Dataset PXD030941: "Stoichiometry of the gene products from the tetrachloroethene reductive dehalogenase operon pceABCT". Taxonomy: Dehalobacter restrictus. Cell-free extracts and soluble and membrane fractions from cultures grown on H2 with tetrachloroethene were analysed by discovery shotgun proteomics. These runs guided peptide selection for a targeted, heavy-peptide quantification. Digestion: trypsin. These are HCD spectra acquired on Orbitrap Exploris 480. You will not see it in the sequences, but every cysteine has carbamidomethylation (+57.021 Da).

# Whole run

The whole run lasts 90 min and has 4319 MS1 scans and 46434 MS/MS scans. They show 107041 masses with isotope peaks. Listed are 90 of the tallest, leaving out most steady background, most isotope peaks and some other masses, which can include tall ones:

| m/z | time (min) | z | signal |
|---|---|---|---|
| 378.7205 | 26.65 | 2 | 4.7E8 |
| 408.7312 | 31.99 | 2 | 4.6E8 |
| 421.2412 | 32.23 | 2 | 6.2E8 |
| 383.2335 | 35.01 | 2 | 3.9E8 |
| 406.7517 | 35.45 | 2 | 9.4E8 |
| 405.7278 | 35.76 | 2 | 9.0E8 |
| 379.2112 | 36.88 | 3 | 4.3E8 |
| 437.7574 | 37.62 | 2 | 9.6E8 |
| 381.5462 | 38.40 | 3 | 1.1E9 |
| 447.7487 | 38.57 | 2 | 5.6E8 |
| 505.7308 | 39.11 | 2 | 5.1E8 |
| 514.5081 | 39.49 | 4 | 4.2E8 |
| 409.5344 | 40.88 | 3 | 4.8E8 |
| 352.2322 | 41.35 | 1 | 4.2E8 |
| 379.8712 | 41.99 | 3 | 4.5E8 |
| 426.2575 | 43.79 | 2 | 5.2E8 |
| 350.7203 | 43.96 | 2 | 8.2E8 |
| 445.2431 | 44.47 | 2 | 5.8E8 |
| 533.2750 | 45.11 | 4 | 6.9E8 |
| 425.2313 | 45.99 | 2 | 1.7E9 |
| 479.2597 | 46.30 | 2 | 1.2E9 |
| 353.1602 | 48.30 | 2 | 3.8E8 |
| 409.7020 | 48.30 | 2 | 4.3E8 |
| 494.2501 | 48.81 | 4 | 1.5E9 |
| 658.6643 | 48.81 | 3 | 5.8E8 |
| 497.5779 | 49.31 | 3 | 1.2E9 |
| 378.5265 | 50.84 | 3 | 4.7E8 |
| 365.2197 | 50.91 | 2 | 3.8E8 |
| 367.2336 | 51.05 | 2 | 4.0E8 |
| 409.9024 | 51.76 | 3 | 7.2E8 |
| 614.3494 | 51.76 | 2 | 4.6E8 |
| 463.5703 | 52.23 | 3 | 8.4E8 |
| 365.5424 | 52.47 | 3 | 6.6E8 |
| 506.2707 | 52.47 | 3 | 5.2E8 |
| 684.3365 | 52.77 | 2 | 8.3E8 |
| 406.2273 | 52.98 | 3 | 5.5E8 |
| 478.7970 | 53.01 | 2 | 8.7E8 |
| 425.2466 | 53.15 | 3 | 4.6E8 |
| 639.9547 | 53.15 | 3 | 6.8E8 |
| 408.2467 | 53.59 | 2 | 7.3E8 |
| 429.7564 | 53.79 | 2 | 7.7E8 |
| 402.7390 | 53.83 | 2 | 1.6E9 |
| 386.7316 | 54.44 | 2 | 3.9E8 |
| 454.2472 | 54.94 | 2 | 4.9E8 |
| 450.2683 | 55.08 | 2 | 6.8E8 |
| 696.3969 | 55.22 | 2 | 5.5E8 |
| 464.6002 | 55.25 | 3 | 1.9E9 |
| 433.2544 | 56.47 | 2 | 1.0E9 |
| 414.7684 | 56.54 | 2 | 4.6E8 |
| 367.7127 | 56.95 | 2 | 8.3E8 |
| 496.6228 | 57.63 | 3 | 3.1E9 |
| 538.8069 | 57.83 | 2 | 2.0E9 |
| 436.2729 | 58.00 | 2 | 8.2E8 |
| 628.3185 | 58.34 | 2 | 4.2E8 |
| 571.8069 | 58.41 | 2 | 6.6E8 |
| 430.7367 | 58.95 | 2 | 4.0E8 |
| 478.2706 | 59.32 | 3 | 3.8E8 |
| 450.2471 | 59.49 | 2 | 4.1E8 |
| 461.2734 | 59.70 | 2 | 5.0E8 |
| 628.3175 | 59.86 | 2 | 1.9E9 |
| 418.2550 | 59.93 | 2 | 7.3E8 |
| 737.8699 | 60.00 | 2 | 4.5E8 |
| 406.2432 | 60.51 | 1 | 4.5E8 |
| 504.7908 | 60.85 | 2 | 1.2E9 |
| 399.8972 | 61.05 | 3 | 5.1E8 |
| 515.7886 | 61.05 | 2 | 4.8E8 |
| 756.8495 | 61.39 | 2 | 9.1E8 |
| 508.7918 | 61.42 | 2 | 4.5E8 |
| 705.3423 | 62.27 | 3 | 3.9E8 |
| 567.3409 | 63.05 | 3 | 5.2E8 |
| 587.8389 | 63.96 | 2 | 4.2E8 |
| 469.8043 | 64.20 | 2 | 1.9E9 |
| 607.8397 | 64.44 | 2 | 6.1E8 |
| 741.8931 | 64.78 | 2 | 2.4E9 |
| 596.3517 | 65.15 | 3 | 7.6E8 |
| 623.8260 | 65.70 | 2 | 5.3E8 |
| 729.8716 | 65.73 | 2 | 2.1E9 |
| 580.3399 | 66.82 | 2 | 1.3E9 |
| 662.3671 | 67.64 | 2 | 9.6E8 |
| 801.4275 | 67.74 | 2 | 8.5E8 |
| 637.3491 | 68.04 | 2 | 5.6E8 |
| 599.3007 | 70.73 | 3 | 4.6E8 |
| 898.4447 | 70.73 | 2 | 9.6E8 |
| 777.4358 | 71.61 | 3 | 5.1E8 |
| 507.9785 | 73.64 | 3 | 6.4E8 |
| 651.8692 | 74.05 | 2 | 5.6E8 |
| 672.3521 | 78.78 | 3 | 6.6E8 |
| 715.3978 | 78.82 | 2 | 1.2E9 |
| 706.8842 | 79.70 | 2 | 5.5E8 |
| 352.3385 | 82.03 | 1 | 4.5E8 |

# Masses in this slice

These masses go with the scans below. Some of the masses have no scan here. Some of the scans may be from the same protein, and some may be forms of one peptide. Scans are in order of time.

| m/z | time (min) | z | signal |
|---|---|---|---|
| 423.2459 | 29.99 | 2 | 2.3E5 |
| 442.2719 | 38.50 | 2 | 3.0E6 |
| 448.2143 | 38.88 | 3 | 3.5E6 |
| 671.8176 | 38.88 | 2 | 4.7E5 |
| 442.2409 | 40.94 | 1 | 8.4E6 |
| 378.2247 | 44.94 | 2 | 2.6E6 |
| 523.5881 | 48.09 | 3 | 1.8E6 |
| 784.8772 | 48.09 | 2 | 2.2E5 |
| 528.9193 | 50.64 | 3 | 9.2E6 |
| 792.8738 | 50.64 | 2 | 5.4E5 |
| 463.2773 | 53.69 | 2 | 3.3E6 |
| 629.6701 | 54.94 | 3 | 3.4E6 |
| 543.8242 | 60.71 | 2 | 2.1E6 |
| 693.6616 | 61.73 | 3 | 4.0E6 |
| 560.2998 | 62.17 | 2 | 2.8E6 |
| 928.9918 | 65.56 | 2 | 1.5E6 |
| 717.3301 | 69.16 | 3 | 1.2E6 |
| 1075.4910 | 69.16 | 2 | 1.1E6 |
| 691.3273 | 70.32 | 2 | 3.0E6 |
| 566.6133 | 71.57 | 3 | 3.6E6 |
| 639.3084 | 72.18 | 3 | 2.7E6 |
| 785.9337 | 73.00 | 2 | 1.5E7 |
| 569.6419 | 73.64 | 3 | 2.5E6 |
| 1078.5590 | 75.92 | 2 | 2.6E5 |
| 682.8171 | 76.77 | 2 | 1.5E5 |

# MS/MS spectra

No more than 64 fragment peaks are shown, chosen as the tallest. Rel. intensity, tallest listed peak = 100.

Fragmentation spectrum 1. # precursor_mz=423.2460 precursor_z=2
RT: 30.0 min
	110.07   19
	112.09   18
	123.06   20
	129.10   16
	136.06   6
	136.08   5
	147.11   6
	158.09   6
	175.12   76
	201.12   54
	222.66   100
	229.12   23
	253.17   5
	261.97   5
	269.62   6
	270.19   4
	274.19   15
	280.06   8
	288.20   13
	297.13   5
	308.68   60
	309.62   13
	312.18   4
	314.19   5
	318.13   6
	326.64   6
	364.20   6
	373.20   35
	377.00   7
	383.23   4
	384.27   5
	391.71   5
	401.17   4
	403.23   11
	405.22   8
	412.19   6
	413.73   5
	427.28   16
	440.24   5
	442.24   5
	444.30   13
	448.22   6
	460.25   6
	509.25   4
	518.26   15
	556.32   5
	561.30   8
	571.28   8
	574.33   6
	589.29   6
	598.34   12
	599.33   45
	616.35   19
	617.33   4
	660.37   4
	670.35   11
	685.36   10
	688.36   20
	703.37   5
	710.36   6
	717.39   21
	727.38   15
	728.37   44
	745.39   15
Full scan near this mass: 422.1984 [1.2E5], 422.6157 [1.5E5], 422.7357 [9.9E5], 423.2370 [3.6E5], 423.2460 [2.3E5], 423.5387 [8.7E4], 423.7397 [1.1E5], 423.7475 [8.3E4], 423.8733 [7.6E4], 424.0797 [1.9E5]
Assignments:
immonium R-NH3: 112.09
y1-NH3: 158.09
y1: 175.12
y4: 448.22
y5: 561.30
y6: 660.37
y7: 717.39
Best match: KGVIGSER - 0.90
Source protein: Phenylacetate-coenzyme A ligase (GQ588_07945, A0A857DKT2)

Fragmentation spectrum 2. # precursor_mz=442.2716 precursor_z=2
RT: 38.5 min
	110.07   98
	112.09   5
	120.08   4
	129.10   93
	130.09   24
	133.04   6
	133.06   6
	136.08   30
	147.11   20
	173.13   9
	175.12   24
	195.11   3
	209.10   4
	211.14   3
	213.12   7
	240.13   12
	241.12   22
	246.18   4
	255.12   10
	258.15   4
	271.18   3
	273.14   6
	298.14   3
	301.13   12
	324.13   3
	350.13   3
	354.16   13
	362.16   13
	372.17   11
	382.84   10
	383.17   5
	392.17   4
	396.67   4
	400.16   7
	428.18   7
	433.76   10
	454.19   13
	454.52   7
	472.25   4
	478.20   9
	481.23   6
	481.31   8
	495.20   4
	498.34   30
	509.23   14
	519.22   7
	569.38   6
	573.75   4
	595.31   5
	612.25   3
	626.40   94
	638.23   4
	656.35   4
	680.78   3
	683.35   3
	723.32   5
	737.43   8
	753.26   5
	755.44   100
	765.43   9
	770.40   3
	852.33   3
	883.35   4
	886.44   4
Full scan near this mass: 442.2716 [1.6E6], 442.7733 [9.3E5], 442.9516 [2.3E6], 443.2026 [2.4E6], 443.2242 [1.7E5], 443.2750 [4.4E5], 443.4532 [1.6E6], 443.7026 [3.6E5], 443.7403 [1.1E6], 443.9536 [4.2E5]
Assignments:
immonium R-NH3: 112.09
y1: 175.12
b2-H2O: 240.13
b2-NH3: 241.12
b2: 258.15
y2-NH3: 271.18
b3-NH3: 298.14
prec-NH3++: 433.76
y4-NH3: 481.31
y4: 498.34
y5: 569.38
y6: 626.40
y7-H2O: 737.43
y7: 755.44
Best match: KEGAPLIR - 0.99
Source protein: Phenylacetate-coenzyme A ligase (GQ588_07945, A0A857DKT2)

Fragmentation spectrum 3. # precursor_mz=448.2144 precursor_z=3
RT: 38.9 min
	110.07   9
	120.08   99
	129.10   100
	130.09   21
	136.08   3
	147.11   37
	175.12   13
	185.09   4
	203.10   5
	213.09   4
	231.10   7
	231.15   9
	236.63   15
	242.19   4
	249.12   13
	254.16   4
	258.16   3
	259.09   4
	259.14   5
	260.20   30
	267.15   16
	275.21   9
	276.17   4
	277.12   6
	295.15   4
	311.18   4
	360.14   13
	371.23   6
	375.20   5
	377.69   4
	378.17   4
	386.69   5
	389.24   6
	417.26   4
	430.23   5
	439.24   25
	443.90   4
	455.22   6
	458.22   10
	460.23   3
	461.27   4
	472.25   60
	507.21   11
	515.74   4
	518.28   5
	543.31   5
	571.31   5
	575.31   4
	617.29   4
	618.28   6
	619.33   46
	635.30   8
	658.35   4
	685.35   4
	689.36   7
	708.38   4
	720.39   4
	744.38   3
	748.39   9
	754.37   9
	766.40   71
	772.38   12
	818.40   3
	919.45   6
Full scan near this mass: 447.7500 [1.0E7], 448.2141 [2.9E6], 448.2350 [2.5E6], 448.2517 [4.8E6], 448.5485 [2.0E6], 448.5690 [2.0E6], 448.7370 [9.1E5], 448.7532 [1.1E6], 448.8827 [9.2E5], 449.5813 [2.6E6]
Assignments:
immonium F: 120.08
y1-H2O: 129.10
y1-NH3: 130.09
y1: 147.11
a2: 267.15
y2: 275.21
b2: 295.15
int FET: 378.17
y8++: 460.23
y4: 461.27
int FETE: 507.21
y9-H2O++: 515.74
y5: 575.31
y6: 689.36
y7: 818.40
y8: 919.45
Best match: FFETENNADKK - 0.99
Source protein: Phenylacetate-coenzyme A ligase (GQ588_07945, A0A857DKT2)

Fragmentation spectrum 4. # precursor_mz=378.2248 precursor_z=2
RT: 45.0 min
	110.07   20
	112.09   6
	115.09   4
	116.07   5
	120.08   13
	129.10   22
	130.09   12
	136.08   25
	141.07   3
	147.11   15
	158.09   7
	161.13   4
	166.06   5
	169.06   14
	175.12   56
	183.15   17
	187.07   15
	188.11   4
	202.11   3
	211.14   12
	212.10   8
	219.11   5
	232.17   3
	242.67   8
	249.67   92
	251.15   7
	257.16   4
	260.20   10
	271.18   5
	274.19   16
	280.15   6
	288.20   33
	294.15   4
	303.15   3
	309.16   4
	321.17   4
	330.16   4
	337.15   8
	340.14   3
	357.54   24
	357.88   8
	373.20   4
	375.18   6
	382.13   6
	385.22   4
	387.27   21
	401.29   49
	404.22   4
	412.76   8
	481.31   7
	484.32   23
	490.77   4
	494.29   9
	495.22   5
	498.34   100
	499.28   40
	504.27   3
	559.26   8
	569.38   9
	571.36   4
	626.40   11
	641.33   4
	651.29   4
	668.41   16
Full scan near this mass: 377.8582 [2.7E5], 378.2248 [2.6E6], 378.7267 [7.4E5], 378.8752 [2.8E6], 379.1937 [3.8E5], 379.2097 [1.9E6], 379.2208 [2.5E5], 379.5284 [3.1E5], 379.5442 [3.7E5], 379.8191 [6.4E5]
Against scan 2, the neutral mass is about 128.09 Da lighter. Shared peaks include scan 2's y1, y4, y5 and y6.
Assignments:
immonium R-NH3: 112.09
y1-NH3: 158.09
b2-H2O: 169.06
y1: 175.12
int PL-CO: 183.15
b2: 187.07
int PL: 211.14
y4++: 249.67
y2-NH3: 271.18
y2: 288.20
b4-H2O: 337.15
y3: 401.29
y4-NH3: 481.31
y4: 498.34
y5: 569.38
y6: 626.40
Best match: EGAPLIR - 0.99
Source protein: Phenylacetate-coenzyme A ligase (GQ588_07945, A0A857DKT2)
Apparently also in the isolation window: M(+15.99)YRPSPLVR, 3+, precursor 378.87. Ions: y2 274.19, y3 387.27, y4 484.32, y5 571.36, b5 651.29, y6 668.41

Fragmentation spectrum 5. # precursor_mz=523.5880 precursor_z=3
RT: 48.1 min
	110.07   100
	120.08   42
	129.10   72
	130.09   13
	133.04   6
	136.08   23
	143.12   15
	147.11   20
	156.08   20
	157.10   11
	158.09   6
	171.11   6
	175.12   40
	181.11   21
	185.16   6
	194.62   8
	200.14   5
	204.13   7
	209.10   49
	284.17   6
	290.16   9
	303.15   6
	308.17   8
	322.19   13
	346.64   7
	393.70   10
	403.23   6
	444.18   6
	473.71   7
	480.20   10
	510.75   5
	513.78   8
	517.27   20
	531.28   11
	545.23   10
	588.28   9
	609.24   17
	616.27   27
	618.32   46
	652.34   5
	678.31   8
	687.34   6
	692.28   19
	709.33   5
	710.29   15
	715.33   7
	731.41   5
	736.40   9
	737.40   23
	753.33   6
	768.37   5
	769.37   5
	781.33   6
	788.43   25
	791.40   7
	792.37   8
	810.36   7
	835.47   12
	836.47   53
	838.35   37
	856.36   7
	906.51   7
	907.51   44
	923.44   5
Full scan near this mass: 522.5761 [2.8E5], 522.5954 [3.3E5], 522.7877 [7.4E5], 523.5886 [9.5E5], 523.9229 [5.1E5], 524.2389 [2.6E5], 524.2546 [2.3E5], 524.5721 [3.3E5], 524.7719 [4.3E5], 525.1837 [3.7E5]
Assignments:
immonium C(cam): 133.04
immonium Y: 136.08
y1-NH3: 158.09
y1: 175.12
b5-H2O++: 346.64
y3: 403.23
b3: 480.20
y4: 517.27
b4: 609.24
y5: 618.32
b5-H2O: 692.28
b5: 710.29
y6: 731.41
a6: 753.33
b6: 781.33
y7: 788.43
a7: 810.36
b7: 838.35
Best match: RCYETAGLTNLDR - 0.99
Source protein: Phenylacetate-coenzyme A ligase (GQ588_07945, A0A857DKT2)

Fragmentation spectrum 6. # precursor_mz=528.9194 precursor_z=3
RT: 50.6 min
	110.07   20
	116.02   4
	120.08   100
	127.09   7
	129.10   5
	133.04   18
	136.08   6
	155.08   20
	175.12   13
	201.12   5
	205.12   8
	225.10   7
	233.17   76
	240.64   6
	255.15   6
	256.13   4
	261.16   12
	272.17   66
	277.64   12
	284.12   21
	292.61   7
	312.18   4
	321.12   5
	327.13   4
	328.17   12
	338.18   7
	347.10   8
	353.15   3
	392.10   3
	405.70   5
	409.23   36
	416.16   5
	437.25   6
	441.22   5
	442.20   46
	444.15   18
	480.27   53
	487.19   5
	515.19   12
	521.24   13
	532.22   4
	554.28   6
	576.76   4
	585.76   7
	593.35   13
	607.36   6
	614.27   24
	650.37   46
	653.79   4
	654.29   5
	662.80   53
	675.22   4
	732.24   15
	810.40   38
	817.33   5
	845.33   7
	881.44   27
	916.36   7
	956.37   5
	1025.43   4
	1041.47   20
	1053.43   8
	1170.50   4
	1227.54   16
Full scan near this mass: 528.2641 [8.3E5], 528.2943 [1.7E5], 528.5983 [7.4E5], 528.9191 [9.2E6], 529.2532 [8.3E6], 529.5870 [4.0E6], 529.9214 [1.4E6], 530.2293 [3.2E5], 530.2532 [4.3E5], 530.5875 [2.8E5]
Assignments:
immonium H: 110.07
immonium F: 120.08
int PG-CO: 127.09
immonium C(cam): 133.04
int PG: 155.08
y1: 175.12
y3++: 205.12
a2: 233.17
y4++: 240.64
y2-NH3: 255.15
b2: 261.16
y2: 272.17
int PGE: 284.12
int GEC: 347.10
int CAC: 392.10
y7++: 405.70
y3: 409.23
y8++: 441.22
y12+++: 442.20
int PGEC: 444.15
y4: 480.27
int PGECA: 515.19
y9++: 521.24
y10-H2O++: 576.76
y10++: 585.76
y5: 593.35
y11++: 614.27
y6: 650.37
y12-H2O++: 653.79
y12-NH3++: 654.29
y12++: 662.80
int PGECAC: 675.22
y7: 810.40
y8: 881.44
y9: 1041.47
y10: 1170.50
y11: 1227.54
Best match: FLPGECACGLAHPR - 0.99
Source protein: Phenylacetate-coenzyme A ligase (GQ588_07945, A0A857DKT2)

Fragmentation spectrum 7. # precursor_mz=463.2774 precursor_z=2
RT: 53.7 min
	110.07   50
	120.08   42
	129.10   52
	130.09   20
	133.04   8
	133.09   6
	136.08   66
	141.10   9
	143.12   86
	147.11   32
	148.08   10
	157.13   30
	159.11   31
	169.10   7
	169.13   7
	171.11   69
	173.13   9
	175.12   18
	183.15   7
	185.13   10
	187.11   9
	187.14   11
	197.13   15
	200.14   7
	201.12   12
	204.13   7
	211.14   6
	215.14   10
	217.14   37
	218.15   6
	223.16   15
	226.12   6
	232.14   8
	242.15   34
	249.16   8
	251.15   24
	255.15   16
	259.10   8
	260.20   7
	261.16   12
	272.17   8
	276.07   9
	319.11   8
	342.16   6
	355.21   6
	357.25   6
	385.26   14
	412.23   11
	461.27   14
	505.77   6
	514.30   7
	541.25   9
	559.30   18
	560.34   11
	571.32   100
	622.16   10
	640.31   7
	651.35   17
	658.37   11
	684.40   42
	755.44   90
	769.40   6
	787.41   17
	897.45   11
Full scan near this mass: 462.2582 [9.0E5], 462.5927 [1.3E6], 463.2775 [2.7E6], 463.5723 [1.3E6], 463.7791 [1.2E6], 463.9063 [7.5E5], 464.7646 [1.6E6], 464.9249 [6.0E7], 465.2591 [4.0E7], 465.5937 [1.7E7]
Assignments:
a2: 143.12
b2: 171.11
y1: 175.12
b3: 242.15
y2-NH3: 255.15
y2: 272.17
y3: 385.26
y4: 514.30
y5: 571.32
y6: 684.40
y7: 755.44
Best match: AVAIGELPR - 0.99
Source protein: Phenylacetate-coenzyme A ligase (GQ588_07945, A0A857DKT2)
Apparently also in the isolation window: MLSGGGVEVFGHAK, 3+, precursor 463.57. Ions: y1 147.11, y2 218.15, y3 355.21, y4 412.23, y5 559.30, y6 658.37, y7 787.41

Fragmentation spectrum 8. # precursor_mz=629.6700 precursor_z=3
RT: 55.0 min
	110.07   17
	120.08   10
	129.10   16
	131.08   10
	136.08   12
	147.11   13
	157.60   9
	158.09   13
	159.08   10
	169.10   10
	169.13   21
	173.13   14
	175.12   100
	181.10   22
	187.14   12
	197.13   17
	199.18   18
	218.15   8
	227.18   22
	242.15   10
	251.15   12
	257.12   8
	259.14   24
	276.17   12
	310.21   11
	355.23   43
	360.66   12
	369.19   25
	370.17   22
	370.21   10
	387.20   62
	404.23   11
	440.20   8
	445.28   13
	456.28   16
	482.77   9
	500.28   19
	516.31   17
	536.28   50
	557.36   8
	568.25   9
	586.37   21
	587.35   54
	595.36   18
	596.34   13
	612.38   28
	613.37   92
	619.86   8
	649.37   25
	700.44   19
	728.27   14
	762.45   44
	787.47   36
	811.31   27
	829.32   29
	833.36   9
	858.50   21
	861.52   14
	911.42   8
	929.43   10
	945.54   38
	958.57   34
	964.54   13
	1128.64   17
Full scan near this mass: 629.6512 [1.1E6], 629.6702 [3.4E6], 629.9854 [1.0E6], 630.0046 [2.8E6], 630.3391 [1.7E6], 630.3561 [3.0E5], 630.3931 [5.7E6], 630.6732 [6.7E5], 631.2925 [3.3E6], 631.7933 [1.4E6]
Assignments:
immonium H: 110.07
immonium Y: 136.08
y1-NH3: 158.09
y1: 175.12
b2: 251.15
y2-NH3: 259.14
y2: 276.17
int PVI: 310.21
y4: 536.28
y5: 649.37
y6: 762.45
y7: 861.52
b10-H2O: 911.42
b10: 929.43
y8: 958.57
Best match: IHSSSGTTGTPVIIPYTR - 0.90
Source protein: Phenylacetate-coenzyme A ligase (GQ588_07945, A0A857DKT2)
Apparently also in the isolation window: NTHGTGCTLSASIAANLAK, 3+, precursor 629.65. Ions: y1 147.11, y2 218.15, y4 445.28, y5 516.31, b6 568.25, y6 587.35, y7 700.44, b7 728.27, y8 787.47, b8 829.32, y9 858.50, y10 945.54

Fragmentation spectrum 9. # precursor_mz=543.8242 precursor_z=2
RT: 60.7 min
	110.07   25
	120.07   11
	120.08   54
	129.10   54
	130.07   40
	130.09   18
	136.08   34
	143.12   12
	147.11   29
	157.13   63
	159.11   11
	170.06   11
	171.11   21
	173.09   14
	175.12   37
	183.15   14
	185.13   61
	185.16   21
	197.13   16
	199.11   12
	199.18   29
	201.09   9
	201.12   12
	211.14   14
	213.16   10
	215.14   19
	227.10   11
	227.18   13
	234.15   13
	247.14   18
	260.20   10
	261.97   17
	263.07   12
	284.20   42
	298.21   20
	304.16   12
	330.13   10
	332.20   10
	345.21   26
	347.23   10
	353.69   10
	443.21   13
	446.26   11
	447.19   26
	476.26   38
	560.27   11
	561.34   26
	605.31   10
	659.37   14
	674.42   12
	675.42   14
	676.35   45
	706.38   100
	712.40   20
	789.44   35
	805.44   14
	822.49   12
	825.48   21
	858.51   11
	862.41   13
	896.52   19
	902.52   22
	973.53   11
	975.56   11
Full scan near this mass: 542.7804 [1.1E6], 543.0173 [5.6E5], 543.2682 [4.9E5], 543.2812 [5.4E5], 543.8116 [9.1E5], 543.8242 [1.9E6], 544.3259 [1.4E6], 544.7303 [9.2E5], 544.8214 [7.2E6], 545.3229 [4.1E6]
Assignments:
y1-H2O: 129.10
y1-NH3: 130.09
y1: 147.11
a2: 157.13
b2: 185.13
y2: 234.15
b3: 298.21
int AEE: 330.13
y3: 347.23
int LAEE: 443.21
y5: 605.31
y6: 676.35
y7: 789.44
y8: 902.52
Best match: ALLLAEEISK - 0.99
Source protein: Phenylacetate-coenzyme A ligase (GQ588_07945, A0A857DKT2)

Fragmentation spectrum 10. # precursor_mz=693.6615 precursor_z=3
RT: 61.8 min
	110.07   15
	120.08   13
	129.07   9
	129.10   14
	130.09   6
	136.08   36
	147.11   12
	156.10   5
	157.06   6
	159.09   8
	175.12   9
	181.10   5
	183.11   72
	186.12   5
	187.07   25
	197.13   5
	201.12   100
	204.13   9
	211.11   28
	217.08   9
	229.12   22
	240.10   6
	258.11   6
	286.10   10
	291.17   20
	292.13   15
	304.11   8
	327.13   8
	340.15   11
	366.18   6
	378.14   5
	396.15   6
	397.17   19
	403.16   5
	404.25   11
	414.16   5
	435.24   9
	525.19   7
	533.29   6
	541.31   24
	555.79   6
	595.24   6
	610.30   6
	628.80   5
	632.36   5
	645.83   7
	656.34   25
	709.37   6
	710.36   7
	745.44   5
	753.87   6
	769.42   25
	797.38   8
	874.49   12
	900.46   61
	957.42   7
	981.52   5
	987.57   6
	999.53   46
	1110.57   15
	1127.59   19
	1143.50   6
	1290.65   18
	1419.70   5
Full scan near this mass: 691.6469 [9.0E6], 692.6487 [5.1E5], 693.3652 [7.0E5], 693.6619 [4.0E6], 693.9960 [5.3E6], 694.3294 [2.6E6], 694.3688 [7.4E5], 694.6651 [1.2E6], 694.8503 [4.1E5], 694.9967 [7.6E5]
Assignments:
immonium H: 110.07
int GA: 129.07
y1-H2O: 129.10
y1-NH3: 130.09
immonium Y: 136.08
y1: 147.11
y2-H2O: 186.12
int EG: 187.07
a2: 201.12
y2: 204.13
b2-H2O: 211.11
int SE: 217.08
b2: 229.12
int EGA-H2O: 240.10
int EGA: 258.11
int SSE-H2O: 286.10
y3: 291.17
int YQ: 292.13
int SSE: 304.11
b3-H2O: 340.15
int IDH: 366.18
b4-H2O: 397.17
y4: 404.25
y5: 541.31
y10-NH3++: 555.79
y11++: 645.83
y6: 656.34
y12++: 710.36
y13++: 753.87
y7: 769.42
y14++: 797.38
y8: 900.46
y9-H2O: 981.52
y9: 999.53
y10-NH3: 1110.57
y10: 1127.59
y11: 1290.65
y12: 1419.70
Best match: EVEGASSEYQVMIDHLSGK - 0.99
Source protein: Phenylacetate-coenzyme A ligase (GQ588_07945, A0A857DKT2)

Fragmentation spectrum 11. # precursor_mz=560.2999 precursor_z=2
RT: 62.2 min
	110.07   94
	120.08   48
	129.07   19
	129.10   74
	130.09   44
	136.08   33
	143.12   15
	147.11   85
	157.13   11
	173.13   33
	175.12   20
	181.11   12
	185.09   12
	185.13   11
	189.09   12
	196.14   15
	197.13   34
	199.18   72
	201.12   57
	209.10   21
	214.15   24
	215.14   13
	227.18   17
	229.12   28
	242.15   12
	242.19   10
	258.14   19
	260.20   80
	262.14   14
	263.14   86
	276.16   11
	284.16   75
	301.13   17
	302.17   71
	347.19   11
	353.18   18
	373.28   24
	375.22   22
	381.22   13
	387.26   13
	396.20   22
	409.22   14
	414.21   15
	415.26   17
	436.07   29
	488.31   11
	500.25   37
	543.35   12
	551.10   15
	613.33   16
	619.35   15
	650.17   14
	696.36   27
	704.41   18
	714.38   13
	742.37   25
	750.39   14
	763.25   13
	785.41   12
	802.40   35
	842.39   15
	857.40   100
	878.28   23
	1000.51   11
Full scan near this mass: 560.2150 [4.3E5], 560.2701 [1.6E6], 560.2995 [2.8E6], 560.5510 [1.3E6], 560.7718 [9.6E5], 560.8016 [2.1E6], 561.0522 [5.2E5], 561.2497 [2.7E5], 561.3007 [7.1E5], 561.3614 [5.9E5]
Assignments:
y1-H2O: 129.10
y1-NH3: 130.09
y1: 147.11
a2: 214.15
b2: 242.15
y2-H2O: 242.19
y2: 260.20
b3-NH3: 353.18
y3: 375.22
y4: 488.31
y5: 619.35
y6: 750.39
b7-H2O: 842.39
Best match: QIQMMIDLK - 0.99
Source protein: Phenylacetate-coenzyme A ligase (GQ588_07945, A0A857DKT2)

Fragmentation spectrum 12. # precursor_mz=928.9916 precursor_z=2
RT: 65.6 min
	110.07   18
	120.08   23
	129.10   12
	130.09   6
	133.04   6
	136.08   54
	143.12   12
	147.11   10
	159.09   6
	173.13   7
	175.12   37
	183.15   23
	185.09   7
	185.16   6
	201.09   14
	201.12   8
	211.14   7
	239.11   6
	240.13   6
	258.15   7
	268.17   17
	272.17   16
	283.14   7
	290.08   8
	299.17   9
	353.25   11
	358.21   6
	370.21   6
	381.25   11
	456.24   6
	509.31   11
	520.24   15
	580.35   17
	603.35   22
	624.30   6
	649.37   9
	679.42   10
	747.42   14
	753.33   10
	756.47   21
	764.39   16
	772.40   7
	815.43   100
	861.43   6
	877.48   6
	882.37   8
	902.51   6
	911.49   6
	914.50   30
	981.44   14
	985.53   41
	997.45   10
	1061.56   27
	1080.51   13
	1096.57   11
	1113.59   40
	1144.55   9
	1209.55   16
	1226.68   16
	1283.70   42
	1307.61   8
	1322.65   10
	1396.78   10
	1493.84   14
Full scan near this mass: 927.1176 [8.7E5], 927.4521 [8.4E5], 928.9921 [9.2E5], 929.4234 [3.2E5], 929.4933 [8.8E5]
Assignments:
immonium Y: 136.08
y1: 175.12
int PL-CO: 183.15
b2: 201.09
int PL: 211.14
int PLG: 268.17
int GLQ: 299.17
int GLQA: 370.21
int PLGL: 381.25
int PLGLQ: 509.31
int PLGLQA: 580.35
y5: 603.35
y14++: 747.42
y7: 815.43
y8: 914.50
y9: 985.53
y10-NH3: 1096.57
y10: 1113.59
y11: 1226.68
y12: 1283.70
y13: 1396.78
y14: 1493.84
Best match: EAYPLGLQAVPDSEIVR - 0.99
Source protein: Phenylacetate-coenzyme A ligase (GQ588_07945, A0A857DKT2)

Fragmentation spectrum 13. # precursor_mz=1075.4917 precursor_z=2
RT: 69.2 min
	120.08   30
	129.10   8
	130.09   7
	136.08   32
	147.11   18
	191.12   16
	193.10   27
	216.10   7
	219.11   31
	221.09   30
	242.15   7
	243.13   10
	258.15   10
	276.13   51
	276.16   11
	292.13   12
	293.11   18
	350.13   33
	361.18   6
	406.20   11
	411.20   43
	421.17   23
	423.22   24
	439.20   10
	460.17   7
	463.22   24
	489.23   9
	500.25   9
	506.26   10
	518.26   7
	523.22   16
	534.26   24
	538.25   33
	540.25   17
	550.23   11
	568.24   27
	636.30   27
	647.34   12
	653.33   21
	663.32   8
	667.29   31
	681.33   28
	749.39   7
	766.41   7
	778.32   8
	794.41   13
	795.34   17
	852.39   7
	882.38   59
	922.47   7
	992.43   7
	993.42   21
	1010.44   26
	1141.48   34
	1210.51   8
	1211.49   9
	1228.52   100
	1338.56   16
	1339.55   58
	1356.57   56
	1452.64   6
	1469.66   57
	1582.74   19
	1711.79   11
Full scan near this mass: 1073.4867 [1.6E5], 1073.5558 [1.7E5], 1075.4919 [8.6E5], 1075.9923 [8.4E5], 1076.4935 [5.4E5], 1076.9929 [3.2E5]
Assignments:
immonium F: 120.08
y1-H2O: 129.10
y1-NH3: 130.09
immonium Y: 136.08
y1: 147.11
a2: 191.12
int GY-CO: 193.10
int QS: 216.10
b2: 219.11
int GY: 221.09
int LQ: 242.15
int EL: 243.13
y2-H2O: 258.15
b3: 276.13
y2: 276.16
int AGY: 292.13
int YE: 293.11
int GYE: 350.13
y3-NH3: 406.20
a4: 411.20
int AGYE: 421.17
y3: 423.22
b4: 439.20
int SQED: 460.17
int GYEL: 463.22
y4: 538.25
a5: 540.25
b5-H2O: 550.23
b5: 568.24
a6: 653.33
b6-H2O: 663.32
y5: 667.29
b6: 681.33
a7: 766.41
y6-NH3: 778.32
b7: 794.41
y6: 795.34
y7: 882.38
b8: 922.47
y8-H2O: 992.43
y8-NH3: 993.42
y8: 1010.44
y9: 1141.48
y10-H2O: 1210.51
y10-NH3: 1211.49
y10: 1228.52
y11-H2O: 1338.56
y11-NH3: 1339.55
y11: 1356.57
y12-NH3: 1452.64
y12: 1469.66
y13: 1582.74
y14: 1711.79
Best match: FAGYELLQSMQSQEDFEK - 0.99
Source protein: Phenylacetate-coenzyme A ligase (GQ588_07945, A0A857DKT2)

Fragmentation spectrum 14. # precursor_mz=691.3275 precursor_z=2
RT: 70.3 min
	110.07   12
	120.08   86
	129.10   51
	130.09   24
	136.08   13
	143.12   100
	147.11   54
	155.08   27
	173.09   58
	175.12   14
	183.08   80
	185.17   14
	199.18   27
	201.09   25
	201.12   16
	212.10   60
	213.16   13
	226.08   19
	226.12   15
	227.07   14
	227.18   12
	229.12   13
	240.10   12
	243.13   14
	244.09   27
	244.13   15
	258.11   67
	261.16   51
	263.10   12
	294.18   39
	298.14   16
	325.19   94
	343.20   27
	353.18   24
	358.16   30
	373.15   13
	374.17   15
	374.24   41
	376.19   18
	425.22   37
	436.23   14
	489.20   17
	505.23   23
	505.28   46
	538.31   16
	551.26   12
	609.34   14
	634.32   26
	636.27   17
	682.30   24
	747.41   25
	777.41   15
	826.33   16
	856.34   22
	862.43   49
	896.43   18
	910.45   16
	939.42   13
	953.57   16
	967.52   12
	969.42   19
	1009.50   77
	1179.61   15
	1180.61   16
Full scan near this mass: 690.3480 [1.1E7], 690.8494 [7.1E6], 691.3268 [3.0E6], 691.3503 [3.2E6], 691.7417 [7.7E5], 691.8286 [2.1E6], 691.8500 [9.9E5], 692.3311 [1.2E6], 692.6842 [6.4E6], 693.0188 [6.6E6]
Assignments:
immonium F: 120.08
y1-H2O: 129.10
y1-NH3: 130.09
y1: 147.11
b2-H2O: 226.08
b2-NH3: 227.07
b2: 244.09
y2: 294.18
int DWA: 373.15
y3: 425.22
y4: 538.31
y5: 609.34
b7-H2O: 826.33
y7: 910.45
b8-H2O: 939.42
Best match: QDVEDWAIMFK - 0.99
Source protein: Phenylacetate-coenzyme A ligase (GQ588_07945, A0A857DKT2)
Apparently also in the isolation window: EAGIFDLEMLNK, 2+, precursor 690.35. Ions: b2 201.09, b3 258.11, y2 261.16, y3 374.24, y4 505.28, y5 634.32, y6 747.41, y7 862.43, y8 1009.50, y10 1179.61

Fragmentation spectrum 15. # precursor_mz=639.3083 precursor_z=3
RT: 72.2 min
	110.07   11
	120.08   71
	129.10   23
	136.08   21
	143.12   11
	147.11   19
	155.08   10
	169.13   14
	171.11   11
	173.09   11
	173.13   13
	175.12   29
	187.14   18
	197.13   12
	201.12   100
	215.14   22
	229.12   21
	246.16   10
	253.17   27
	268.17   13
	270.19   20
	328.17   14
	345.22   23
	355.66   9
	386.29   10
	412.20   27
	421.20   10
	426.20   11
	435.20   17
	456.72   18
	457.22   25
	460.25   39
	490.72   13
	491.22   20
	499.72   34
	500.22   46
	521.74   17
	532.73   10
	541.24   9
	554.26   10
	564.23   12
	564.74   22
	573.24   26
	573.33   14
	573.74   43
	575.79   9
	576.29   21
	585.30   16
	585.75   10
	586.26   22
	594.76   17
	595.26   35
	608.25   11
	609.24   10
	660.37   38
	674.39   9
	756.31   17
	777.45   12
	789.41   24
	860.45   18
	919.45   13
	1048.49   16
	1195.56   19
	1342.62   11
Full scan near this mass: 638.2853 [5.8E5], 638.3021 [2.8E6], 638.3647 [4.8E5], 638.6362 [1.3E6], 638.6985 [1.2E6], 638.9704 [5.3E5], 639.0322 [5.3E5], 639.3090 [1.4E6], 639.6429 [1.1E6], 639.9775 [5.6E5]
Assignments:
immonium F: 120.08
y1-H2O: 129.10
y1: 147.11
a2: 201.12
b2: 229.12
y8: 919.45
y9: 1048.49
y10: 1195.56
y11: 1342.62
Best match: DIMTLFFETENNADKK - 0.90
Source protein: Phenylacetate-coenzyme A ligase (GQ588_07945, A0A857DKT2)

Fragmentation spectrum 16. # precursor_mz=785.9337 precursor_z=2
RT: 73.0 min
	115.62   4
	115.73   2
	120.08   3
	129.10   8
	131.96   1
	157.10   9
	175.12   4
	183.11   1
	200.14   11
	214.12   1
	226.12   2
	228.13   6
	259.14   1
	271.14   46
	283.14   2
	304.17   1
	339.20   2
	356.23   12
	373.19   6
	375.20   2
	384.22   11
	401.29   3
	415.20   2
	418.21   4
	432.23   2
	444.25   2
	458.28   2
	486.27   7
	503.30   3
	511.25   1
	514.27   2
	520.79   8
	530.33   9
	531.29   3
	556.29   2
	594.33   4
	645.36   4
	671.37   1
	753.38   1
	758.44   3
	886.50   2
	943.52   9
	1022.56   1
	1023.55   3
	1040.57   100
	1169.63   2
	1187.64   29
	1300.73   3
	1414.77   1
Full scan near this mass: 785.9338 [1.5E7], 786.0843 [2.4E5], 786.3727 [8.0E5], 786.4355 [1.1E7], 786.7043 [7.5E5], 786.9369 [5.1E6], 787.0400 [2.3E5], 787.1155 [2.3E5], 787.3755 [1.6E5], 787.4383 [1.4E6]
Assignments:
immonium F: 120.08
a2: 129.10
b2: 157.10
y1: 175.12
int NI-CO: 200.14
int VN: 214.12
int NI: 228.13
b3: 271.14
int PGQ: 283.14
a4: 356.23
int NIF: 375.20
b4: 384.22
y3: 401.29
a5: 503.30
int PGQID: 511.25
b5-NH3: 514.27
y9++: 520.79
y4: 530.33
b5: 531.29
y10++: 594.33
y5: 645.36
y6: 758.44
y7: 886.50
y8: 943.52
y9-H2O: 1022.56
y9-NH3: 1023.55
y9: 1040.57
y10-H2O: 1169.63
y10: 1187.64
y11: 1300.73
y12: 1414.77
Best match: GVNIFPGQIDELLR - 0.99
Source protein: Phenylacetate-coenzyme A ligase (GQ588_07945, A0A857DKT2)

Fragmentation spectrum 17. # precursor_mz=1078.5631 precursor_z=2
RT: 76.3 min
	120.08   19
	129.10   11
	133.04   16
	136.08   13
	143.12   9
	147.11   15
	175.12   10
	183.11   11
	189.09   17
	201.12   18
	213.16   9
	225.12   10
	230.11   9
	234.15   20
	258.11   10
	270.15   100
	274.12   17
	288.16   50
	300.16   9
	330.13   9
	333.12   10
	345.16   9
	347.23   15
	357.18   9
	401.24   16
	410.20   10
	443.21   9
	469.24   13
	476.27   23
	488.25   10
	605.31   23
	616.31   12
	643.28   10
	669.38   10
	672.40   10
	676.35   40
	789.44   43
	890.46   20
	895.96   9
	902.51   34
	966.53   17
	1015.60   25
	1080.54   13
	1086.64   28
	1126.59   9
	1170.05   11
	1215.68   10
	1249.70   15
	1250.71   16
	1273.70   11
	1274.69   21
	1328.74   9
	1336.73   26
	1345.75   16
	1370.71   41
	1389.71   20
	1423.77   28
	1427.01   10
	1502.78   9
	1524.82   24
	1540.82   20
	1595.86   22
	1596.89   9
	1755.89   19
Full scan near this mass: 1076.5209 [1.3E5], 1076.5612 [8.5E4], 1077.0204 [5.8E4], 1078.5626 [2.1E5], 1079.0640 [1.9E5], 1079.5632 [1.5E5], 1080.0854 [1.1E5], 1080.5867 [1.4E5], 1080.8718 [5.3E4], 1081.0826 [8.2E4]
Relative to scan 9, the neutral mass is about 1069.48 Da heavier. The peaks in common include scan 9's y1, y2, y3, y5, y6, y7 and y8.
Assignments:
y1-H2O: 129.10
immonium C(cam): 133.04
immonium Y: 136.08
y1: 147.11
int TV-H2O: 183.11
b2: 189.09
int TV: 201.12
int VL: 213.16
y2: 234.15
b3-H2O: 270.15
int LC: 274.12
b3: 288.16
int AEE: 330.13
int CAT: 333.12
int LCA: 345.16
y3: 347.23
b4: 401.24
int LAEE: 443.21
y4: 476.27
y5: 605.31
y6: 676.35
y7: 789.44
y8: 902.51
y9: 1015.60
y10: 1086.64
y11: 1249.70
y11 iso1: 1250.71
y12: 1336.73
y13: 1423.77
y14: 1524.82
y15: 1595.86
y16: 1755.89
Best match: STVLCATSSYALLLAEEISK - 0.99
Source protein: Phenylacetate-coenzyme A ligase (GQ588_07945, A0A857DKT2)

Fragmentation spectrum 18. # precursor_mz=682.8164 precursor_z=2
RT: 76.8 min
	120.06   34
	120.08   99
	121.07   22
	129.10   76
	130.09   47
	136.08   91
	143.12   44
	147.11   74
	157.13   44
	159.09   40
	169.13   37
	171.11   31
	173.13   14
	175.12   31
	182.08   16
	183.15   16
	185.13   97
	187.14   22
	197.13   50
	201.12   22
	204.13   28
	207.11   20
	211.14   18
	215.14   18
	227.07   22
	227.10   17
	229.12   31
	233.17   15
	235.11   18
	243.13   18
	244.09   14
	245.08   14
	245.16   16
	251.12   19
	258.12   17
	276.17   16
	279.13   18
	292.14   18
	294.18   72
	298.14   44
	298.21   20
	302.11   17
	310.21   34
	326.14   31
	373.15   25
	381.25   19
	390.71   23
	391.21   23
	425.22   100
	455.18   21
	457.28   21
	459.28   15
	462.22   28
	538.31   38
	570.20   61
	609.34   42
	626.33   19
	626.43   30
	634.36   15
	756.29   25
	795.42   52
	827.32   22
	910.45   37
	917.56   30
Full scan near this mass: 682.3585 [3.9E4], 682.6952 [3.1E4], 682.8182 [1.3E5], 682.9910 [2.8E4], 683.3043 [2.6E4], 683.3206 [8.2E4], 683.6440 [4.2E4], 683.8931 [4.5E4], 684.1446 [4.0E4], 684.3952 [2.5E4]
Relative to scan 14, the neutral mass is about 17.02 Da lighter. Recurring here: scan 14's y1, y2, y3, y4, y5 and y7. Moved by the same mass: that scan's b2 to 227.07.
Assignments:
immonium F: 120.08
y1-H2O: 129.10
y1-NH3: 130.09
y1: 147.11
immonium W: 159.09
b2: 227.07
y2-H2O: 276.17
y2: 294.18
a3: 298.14
b3: 326.14
int DWA: 373.15
y3: 425.22
b4: 455.18
y4: 538.31
b5: 570.20
y5: 609.34
b6: 756.29
y6: 795.42
b7: 827.32
y7: 910.45
Best match: (-17.03)-QDVEDWAIMFK - 0.99
Source protein: Phenylacetate-coenzyme A ligase (GQ588_07945, A0A857DKT2)

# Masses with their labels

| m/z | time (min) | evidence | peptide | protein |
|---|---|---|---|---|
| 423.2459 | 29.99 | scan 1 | KGVIGSER | Phenylacetate-coenzyme A ligase (A0A857DKT2) |
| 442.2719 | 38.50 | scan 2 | KEGAPLIR | Phenylacetate-coenzyme A ligase (A0A857DKT2) |
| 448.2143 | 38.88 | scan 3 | FFETENNADKK | Phenylacetate-coenzyme A ligase (A0A857DKT2) |
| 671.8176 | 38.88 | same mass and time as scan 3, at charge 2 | FFETENNADKK | Phenylacetate-coenzyme A ligase (A0A857DKT2) |
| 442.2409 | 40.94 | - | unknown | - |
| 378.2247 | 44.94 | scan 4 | EGAPLIR | Phenylacetate-coenzyme A ligase (A0A857DKT2) |
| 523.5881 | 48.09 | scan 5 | RCYETAGLTNLDR | Phenylacetate-coenzyme A ligase (A0A857DKT2) |
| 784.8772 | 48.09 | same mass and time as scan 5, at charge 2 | RCYETAGLTNLDR | Phenylacetate-coenzyme A ligase (A0A857DKT2) |
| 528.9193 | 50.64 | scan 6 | FLPGECACGLAHPR | Phenylacetate-coenzyme A ligase (A0A857DKT2) |
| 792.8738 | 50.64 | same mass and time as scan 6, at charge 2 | FLPGECACGLAHPR | Phenylacetate-coenzyme A ligase (A0A857DKT2) |
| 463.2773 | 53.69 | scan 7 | AVAIGELPR | Phenylacetate-coenzyme A ligase (A0A857DKT2) |
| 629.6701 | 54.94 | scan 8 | IHSSSGTTGTPVIIPYTR | Phenylacetate-coenzyme A ligase (A0A857DKT2) |
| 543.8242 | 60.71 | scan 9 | ALLLAEEISK | Phenylacetate-coenzyme A ligase (A0A857DKT2) |
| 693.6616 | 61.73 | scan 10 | EVEGASSEYQVMIDHLSGK | Phenylacetate-coenzyme A ligase (A0A857DKT2) |
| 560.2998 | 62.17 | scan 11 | QIQMMIDLK | Phenylacetate-coenzyme A ligase (A0A857DKT2) |
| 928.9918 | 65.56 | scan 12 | EAYPLGLQAVPDSEIVR | Phenylacetate-coenzyme A ligase (A0A857DKT2) |
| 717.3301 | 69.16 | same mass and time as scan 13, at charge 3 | FAGYELLQSMQSQEDFEK | Phenylacetate-coenzyme A ligase (A0A857DKT2) |
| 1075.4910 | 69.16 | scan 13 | FAGYELLQSMQSQEDFEK | Phenylacetate-coenzyme A ligase (A0A857DKT2) |
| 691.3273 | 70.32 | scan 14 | QDVEDWAIMFK | Phenylacetate-coenzyme A ligase (A0A857DKT2) |
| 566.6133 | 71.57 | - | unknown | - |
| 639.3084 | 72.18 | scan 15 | DIMTLFFETENNADKK | Phenylacetate-coenzyme A ligase (A0A857DKT2) |
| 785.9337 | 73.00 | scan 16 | GVNIFPGQIDELLR | Phenylacetate-coenzyme A ligase (A0A857DKT2) |
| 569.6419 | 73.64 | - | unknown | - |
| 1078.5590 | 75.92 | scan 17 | STVLCATSSYALLLAEEISK | Phenylacetate-coenzyme A ligase (A0A857DKT2) |
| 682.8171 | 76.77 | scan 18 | (-17.03)-QDVEDWAIMFK | Phenylacetate-coenzyme A ligase (A0A857DKT2) |

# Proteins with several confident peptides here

- Scans 1, 2, 3, 4, 5, 6, 7, 8, 9, 10, 11, 12, 13, 14, 15, 16, 17 and 18: 17 peptides of Phenylacetate-coenzyme A ligase (GQ588_07945, A0A857DKT2). These scans cover residues 27-44, 55-113, 151-179, 190-197, 273-280, 289-302, 318-366 and 388-396 of its 409 residues.